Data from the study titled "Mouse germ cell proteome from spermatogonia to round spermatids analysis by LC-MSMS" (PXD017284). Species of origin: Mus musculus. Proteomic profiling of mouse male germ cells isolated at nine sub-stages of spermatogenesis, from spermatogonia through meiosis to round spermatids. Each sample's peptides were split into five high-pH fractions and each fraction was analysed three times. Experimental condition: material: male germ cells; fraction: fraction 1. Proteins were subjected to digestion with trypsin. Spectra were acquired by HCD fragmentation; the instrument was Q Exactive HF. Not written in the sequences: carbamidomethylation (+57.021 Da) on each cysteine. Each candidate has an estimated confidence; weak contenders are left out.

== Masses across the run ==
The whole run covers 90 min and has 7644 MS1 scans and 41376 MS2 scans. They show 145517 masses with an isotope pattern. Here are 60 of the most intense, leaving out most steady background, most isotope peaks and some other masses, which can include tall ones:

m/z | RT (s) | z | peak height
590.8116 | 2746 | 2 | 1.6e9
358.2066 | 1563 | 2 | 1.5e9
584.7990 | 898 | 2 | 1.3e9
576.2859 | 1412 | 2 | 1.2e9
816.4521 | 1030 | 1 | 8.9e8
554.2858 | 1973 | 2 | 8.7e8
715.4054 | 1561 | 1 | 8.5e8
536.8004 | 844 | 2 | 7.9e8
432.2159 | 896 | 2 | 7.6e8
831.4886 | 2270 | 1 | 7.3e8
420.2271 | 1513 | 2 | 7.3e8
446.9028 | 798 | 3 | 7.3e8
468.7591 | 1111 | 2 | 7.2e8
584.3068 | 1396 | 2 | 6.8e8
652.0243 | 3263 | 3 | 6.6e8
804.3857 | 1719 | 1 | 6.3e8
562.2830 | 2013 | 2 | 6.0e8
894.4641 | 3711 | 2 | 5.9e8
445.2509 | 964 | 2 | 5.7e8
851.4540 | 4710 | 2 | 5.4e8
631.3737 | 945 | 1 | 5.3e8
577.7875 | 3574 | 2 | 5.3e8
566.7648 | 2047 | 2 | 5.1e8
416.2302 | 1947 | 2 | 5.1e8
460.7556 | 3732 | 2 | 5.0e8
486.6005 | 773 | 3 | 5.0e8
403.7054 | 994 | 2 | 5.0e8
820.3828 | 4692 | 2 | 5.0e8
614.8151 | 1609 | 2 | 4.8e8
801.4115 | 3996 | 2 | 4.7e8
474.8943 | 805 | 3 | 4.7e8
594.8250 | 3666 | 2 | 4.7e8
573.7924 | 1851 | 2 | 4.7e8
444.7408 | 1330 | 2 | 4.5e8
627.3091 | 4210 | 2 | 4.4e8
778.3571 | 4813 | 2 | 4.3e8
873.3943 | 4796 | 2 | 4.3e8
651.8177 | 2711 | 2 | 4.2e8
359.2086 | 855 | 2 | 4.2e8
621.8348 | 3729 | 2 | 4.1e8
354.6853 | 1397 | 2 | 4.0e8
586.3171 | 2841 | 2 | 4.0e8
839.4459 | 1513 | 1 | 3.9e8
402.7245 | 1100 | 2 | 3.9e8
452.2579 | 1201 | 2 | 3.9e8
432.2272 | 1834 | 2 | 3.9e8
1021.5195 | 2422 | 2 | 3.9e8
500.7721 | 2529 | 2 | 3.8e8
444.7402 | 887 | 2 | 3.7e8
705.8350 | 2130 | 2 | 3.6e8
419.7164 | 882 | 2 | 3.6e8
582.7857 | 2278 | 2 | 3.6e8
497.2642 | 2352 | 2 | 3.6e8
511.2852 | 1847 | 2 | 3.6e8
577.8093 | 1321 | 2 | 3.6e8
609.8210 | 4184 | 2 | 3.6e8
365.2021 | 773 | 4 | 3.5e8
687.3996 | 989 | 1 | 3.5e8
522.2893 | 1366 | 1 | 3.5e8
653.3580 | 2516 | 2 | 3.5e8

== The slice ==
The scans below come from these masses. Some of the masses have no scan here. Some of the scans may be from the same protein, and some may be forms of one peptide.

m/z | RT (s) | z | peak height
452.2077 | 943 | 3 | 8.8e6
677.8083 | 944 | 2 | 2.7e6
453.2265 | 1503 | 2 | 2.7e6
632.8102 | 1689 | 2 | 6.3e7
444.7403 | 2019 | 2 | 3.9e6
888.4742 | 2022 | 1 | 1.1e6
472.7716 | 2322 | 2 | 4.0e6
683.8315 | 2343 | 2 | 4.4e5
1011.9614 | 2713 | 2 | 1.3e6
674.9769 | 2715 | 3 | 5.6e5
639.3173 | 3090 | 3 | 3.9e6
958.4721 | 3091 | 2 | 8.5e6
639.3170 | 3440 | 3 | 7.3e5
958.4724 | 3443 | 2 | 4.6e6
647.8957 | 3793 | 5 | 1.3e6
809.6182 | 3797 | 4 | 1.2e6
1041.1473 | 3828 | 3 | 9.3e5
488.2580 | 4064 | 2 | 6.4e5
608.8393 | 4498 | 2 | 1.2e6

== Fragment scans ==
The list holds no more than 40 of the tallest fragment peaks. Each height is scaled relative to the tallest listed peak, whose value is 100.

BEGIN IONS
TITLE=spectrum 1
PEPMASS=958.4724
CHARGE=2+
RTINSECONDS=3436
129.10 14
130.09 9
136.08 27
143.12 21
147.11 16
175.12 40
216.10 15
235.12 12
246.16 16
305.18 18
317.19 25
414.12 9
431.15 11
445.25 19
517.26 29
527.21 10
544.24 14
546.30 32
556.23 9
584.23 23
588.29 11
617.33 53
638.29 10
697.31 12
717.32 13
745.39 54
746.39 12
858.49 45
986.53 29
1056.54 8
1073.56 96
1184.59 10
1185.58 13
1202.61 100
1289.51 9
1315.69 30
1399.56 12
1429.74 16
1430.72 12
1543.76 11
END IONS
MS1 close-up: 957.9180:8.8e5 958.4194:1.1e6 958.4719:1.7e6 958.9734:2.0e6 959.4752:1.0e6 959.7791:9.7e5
Identified fragments: 175.12 y1; 246.16 y2; 317.19 y3; 445.25 y4; 546.30 y5; 617.33 y6; 745.39 y7; 986.53 y9; 1073.56 y10; 1202.61 y11; 1315.69 y12; 1429.74 y13; 1543.76 y14; 1056.54 y10-NH3; 1184.59 y11-H2O; 1185.58 y11-NH3; 584.23 b6-NH3; 697.31 b7-NH3; 143.12 a2; 216.10 internal SQ; 431.15 internal N[Deamidated]SNN
ID: GIN[Deamidated]SNNLESQLQATQAAR
Probability correct: 0.85
Runners-up: GINSN[Deamidated]NLESQLQATQAAR 0.10
Localization is not certain.
Source protein: Importin subunit alpha-1 (Kpna2, P52293)

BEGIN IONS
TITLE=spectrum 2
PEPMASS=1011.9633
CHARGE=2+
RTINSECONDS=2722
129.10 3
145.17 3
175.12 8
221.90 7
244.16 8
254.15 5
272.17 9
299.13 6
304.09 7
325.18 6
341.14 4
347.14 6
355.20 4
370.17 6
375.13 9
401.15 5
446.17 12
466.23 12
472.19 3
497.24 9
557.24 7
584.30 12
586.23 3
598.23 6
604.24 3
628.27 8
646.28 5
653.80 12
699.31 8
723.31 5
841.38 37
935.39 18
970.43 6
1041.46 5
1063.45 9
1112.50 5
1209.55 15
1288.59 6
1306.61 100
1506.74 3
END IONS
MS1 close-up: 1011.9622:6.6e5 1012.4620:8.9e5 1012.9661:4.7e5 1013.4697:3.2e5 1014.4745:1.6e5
Identified fragments: 244.16 y2; 584.30 y5; 841.38 y7; 970.43 y8; 1041.46 y9; 1112.50 y10; 1209.55 y11; 1306.61 y12; 653.80 y12++; 1506.74 y14; 446.17 b5; 604.24 b7; 129.10 y1-H2O; 355.20 y3-NH3; 1288.59 y12-H2O; 586.23 b7-H2O; 699.31 b8-H2O; 304.09 internal N[Deamidated]GM; 341.14 internal PDQ; 347.14 internal GMAS; 375.13 internal AN[Deamidated]GM; 466.23 internal PPAAE; 598.23 internal PCPDQ
ID: AAN[Deamidated]GMASLPPAAEPCPDQPK
Probability correct: 0.90
Runners-up: nothing close
Source protein: p21-activated protein kinase-interacting protein 1 (Pak1ip1, Q9DCE5)

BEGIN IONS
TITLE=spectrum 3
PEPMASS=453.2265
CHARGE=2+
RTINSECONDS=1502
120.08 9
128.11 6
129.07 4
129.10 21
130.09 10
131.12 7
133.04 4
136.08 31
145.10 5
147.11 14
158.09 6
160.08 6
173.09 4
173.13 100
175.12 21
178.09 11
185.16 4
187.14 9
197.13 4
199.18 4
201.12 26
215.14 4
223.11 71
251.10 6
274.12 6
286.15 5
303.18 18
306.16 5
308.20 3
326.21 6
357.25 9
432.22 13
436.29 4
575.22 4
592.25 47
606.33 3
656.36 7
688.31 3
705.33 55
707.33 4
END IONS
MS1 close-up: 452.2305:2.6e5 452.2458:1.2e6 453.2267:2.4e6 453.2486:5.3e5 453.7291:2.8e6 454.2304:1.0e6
Identified fragments: 175.12 y1; 303.18 y2; 432.22 y3; 592.25 y4; 705.33 y5; 201.12 b2; 158.09 y1-NH3; 286.15 y2-NH3; 575.22 y4-NH3; 688.31 y5-NH3; 173.13 a2; 274.12 internal LC; 133.04 imm(C(cam))
ID: SLLCEQR
Probability correct: 0.99
Runners-up: nothing close
Source protein: Vacuolar protein sorting-associated protein 33A (Vps33a, Q9D2N9)

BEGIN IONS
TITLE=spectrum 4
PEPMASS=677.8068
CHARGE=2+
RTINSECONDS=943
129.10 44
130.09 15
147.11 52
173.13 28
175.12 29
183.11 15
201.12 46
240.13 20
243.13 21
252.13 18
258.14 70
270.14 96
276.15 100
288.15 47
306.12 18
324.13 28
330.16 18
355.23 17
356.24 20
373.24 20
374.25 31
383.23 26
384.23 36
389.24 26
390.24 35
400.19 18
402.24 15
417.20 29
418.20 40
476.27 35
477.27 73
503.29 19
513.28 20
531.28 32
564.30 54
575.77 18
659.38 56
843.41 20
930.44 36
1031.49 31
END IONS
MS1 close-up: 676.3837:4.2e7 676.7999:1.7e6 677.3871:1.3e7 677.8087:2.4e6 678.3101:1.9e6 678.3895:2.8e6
Identified fragments: 175.12 y1; 843.41 y7; 930.44 y8; 1031.49 y9; 324.13 b3; 575.77 y10-H2O++; 306.12 b3-H2O
ID: EGHTSSLEMAHR
Probability correct: 0.90
Runners-up: nothing close
Source protein: Target of EGR1 protein 1 (Toe1, Q9D2E2)

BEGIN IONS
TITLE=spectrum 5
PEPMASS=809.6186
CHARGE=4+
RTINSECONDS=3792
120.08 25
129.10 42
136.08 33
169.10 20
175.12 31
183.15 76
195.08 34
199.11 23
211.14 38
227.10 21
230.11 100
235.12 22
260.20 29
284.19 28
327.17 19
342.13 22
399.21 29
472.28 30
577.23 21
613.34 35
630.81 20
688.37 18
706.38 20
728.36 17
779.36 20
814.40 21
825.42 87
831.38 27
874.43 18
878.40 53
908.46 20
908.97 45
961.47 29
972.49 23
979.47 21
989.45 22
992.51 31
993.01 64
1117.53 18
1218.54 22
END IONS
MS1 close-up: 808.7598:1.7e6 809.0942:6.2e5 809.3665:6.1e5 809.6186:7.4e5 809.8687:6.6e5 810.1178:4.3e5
Identified fragments: 175.12 y1; 399.21 y3; 613.34 y5; 728.36 y6; 825.42 y7; 972.49 y8; 1218.54 y10; 779.36 b8; 979.47 b10; 961.47 b10-H2O; 342.13 internal PED; 120.08 imm(F)
ID: ASDPHLGTLSPEDSELETHDMFPDTIHSR with an M+1 precursor
Probability correct: 0.90
Runners-up: nothing close
Source protein: Mitogen-activated protein kinase kinase kinase kinase 2 (Map4k2, Q61161)

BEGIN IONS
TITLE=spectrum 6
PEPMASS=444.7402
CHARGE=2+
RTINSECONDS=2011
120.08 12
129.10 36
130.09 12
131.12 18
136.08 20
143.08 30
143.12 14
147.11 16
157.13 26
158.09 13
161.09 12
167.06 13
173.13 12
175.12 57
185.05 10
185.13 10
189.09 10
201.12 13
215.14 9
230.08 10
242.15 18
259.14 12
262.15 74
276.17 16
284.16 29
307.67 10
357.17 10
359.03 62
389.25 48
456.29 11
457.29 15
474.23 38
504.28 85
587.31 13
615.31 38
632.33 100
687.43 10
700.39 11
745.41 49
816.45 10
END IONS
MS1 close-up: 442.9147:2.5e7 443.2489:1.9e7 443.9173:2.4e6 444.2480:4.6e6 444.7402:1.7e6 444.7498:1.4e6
Identified fragments: 175.12 y1; 262.15 y2; 474.23 y4; 587.31 y5; 700.39 y6; 189.09 b2; 158.09 y1-NH3; 284.16 b3-H2O; 161.09 a2
ID: TSLIPDSR
Probability correct: 0.99
Runners-up: nothing close
Source protein: Arf-GAP domain and FG repeat-containing protein 2 (Agfg2, Q80WC7)

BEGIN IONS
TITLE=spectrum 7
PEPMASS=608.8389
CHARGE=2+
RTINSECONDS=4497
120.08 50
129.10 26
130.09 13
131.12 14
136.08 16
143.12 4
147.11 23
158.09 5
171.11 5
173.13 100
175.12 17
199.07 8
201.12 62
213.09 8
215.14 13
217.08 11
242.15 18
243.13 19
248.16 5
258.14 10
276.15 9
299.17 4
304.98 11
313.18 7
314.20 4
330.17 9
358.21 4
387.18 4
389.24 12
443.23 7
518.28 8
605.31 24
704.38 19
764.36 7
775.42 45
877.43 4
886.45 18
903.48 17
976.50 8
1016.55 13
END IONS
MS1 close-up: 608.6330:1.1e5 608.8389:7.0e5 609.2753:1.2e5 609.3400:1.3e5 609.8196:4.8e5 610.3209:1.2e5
Identified fragments: 147.11 y1; 276.15 y2; 389.24 y3; 518.28 y4; 605.31 y5; 704.38 y6; 775.42 y7; 903.48 y8; 1016.55 y9; 201.12 b2; 314.20 b3; 129.10 y1-H2O; 130.09 y1-NH3; 258.14 y2-H2O; 886.45 y8-NH3; 443.23 y8-H2O++; 173.13 a2; 143.12 internal AV-CO; 171.11 internal AV; 199.07 internal SE-H2O; 215.14 internal EL-CO; 217.08 internal SE; 242.15 internal LQ; 243.13 internal EL; 299.17 internal QAV; 313.18 internal LQA; 330.17 internal SEL; 387.18 internal AVSE
ID: SLLQAVSELEK
Probability correct: 0.99
Runners-up: nothing close
Source protein: E3 ubiquitin-protein ligase RNF187 (Rnf187, Q8BFX1)

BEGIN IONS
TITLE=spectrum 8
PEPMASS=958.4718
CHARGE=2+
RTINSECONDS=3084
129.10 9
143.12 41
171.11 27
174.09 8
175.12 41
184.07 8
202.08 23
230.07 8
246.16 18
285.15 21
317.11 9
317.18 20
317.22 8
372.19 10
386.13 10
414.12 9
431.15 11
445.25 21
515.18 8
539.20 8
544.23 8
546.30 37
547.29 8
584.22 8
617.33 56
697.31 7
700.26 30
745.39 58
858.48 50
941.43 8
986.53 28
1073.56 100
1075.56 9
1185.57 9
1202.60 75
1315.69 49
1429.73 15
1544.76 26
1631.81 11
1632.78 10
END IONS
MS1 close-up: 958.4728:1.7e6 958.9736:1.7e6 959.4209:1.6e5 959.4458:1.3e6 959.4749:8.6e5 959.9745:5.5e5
Same precursor as scan 1, but 6 min earlier. A modification may sit on another residue here, which would move the fragments between the two sites. Recurring here: scan 1's y5, y6, y7, y9, y10, y11, y12 and y13.
Identified fragments: 175.12 y1; 246.16 y2; 445.25 y4; 546.30 y5; 617.33 y6; 745.39 y7; 858.48 y8; 986.53 y9; 1073.56 y10; 1202.60 y11; 1315.69 y12; 1429.73 y13; 1544.76 y14; 1631.81 y15; 171.11 b2; 285.15 b3; 372.19 b4; 1185.57 y11-NH3; 584.22 b6-NH3; 697.31 b7-NH3; 143.12 a2; 174.09 internal NS-CO; 184.07 internal NS-H2O; 202.08 internal NS; 230.07 internal N[Deamidated]N; 317.11 internal NSN[Deamidated]; 431.15 internal NSN[Deamidated]N
ID: GINSN[Deamidated]NLESQLQATQAAR
Probability correct: 0.98
Runners-up: nothing close
Source protein: Importin subunit alpha-1 (Kpna2, P52293)

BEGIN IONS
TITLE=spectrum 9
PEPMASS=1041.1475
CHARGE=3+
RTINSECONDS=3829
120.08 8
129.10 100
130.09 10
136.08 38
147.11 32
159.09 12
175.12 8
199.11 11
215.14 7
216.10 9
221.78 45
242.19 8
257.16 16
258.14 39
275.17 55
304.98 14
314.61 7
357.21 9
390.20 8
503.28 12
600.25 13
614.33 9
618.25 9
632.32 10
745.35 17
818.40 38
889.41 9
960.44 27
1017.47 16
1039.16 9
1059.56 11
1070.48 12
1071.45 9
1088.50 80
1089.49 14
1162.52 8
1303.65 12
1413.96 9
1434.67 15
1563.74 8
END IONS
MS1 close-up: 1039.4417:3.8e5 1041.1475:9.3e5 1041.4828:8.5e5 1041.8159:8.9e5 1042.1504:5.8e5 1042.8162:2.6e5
Identified fragments: 147.11 y1; 275.17 y2; 390.20 y3; 503.28 y4; 632.32 y5; 818.40 y6; 1303.65 y10; 1434.67 y11; 1563.74 y12; 1017.47 y17++; 242.19 b2; 357.21 b3; 745.35 b6; 960.44 b8; 1088.50 b9; 129.10 y1-H2O; 130.09 y1-NH3; 257.16 y2-H2O; 258.14 y2-NH3; 1070.48 b9-H2O; 199.11 internal PT; 216.10 internal SQ; 159.09 imm(W)
ID: KLDEQMSQQPTGSQEMEDLKWELDQK
Probability correct: 0.99
Runners-up: nothing close
Source protein: Golgin subfamily A member 3 (Golga3, P55937)

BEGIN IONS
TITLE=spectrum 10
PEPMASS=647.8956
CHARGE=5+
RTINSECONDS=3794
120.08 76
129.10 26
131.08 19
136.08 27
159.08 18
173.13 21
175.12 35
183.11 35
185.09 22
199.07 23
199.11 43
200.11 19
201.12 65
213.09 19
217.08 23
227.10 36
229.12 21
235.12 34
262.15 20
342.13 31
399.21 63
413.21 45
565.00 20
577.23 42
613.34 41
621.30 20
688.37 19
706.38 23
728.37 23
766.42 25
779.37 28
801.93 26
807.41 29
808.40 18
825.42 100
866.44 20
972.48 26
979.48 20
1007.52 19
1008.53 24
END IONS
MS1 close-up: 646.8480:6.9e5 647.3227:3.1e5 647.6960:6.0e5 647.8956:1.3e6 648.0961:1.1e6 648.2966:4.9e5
Identified fragments: 175.12 y1; 262.15 y2; 399.21 y3; 200.11 y3++; 613.34 y5; 728.37 y6; 825.42 y7; 413.21 y7++; 972.48 y8; 159.08 b2; 621.30 b6; 779.37 b8; 979.48 b10; 807.41 y7-H2O; 131.08 a2; 173.13 internal LS-CO; 183.11 internal LS-H2O; 185.09 internal SP; 199.07 internal SE-H2O; 199.11 internal PE-CO; 201.12 internal LS; 213.09 internal DP; 217.08 internal SE; 227.10 internal PE; 235.12 internal PH; 342.13 internal PED; 120.08 imm(F)
ID: ASDPHLGTLSPEDSELETHDMFPDTIHSR with an M+1 precursor
Probability correct: 0.90
Runners-up: nothing close
Source protein: Mitogen-activated protein kinase kinase kinase kinase 2 (Map4k2, Q61161)

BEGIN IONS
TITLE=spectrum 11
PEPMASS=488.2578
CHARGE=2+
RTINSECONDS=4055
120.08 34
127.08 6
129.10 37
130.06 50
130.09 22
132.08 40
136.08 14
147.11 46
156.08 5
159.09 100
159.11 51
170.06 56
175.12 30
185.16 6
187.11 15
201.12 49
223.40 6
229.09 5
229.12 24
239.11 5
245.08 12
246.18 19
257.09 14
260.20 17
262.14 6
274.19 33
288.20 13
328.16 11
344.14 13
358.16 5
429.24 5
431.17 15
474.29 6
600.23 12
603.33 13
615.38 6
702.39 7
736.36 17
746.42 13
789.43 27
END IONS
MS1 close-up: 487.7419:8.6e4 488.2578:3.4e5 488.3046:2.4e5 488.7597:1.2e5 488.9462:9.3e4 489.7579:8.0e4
Identified fragments: 147.11 y1; 246.18 y2; 474.29 y4; 603.33 y5; 702.39 y6; 789.43 y7; 129.10 y1-H2O; 130.09 y1-NH3; 344.14 internal VED; 358.16 internal EDI; 431.17 internal SVED; 159.09 imm(W)
ID: WSVEDIVK
Probability correct: 0.99
Runners-up: nothing close
Source protein: Importin subunit alpha-1 (Kpna2, P52293)

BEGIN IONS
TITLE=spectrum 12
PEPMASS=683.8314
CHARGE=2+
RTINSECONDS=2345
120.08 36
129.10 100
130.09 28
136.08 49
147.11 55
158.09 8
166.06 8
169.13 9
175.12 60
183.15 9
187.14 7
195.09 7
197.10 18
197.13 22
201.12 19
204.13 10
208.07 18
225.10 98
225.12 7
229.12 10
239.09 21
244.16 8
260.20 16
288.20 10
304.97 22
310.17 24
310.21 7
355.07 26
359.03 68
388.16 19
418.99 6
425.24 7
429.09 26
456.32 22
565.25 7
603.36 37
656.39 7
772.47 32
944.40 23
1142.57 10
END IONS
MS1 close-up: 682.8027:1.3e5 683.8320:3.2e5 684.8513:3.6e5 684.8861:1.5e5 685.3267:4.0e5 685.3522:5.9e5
Identified fragments: 147.11 y1; 310.17 y2; 1142.57 y9; 225.10 b2; 388.16 b3; 944.40 b8; 129.10 y1-H2O; 130.09 y1-NH3; 197.10 a2; 136.08 imm(Y)
ID: SHYQEAIDIYK
Probability correct: 0.99
Runners-up: nothing close
Source protein: Intraflagellar transport protein 56 (Ift56, Q8BS45)

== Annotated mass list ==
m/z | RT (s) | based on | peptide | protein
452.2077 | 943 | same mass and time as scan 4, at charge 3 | EGHTSSLEMAHR | Toe1
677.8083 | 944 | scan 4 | EGHTSSLEMAHR | Toe1
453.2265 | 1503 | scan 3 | SLLCEQR | Vps33a
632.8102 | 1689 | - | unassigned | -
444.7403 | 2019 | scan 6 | TSLIPDSR | Agfg2
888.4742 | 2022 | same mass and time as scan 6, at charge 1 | TSLIPDSR | Agfg2
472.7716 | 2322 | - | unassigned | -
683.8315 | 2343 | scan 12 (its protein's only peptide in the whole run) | SHYQEAIDIYK | Ift56 (rests on one peptide)
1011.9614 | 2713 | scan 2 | AAN[Deamidated]GMASLPPAAEPCPDQPK | Pak1ip1
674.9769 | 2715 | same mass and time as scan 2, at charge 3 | AAN[Deamidated]GMASLPPAAEPCPDQPK | Pak1ip1
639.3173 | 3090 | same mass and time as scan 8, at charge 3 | GINSN[Deamidated]NLESQLQATQAAR | Kpna2
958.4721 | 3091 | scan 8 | GINSN[Deamidated]NLESQLQATQAAR | Kpna2
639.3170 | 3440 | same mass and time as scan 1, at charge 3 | GIN[Deamidated]SNNLESQLQATQAAR (site uncertain) | Kpna2
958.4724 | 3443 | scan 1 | GIN[Deamidated]SNNLESQLQATQAAR (site uncertain) | Kpna2
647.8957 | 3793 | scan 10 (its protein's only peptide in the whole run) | ASDPHLGTLSPEDSELETHDMFPDTIHSR with an M+1 precursor | Map4k2 (rests on one peptide)
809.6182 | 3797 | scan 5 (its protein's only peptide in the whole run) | ASDPHLGTLSPEDSELETHDMFPDTIHSR with an M+1 precursor | Map4k2 (rests on one peptide)
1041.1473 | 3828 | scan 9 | KLDEQMSQQPTGSQEMEDLKWELDQK | Golga3
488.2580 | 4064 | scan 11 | WSVEDIVK | Kpna2
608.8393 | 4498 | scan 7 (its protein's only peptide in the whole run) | SLLQAVSELEK | Rnf187 (rests on one peptide)

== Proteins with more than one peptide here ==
- Scans 1, 8 and 11: 2 peptides of Importin subunit alpha-1 (Kpna2, P52293). These scans cover residues 76-101 of its 529 residues.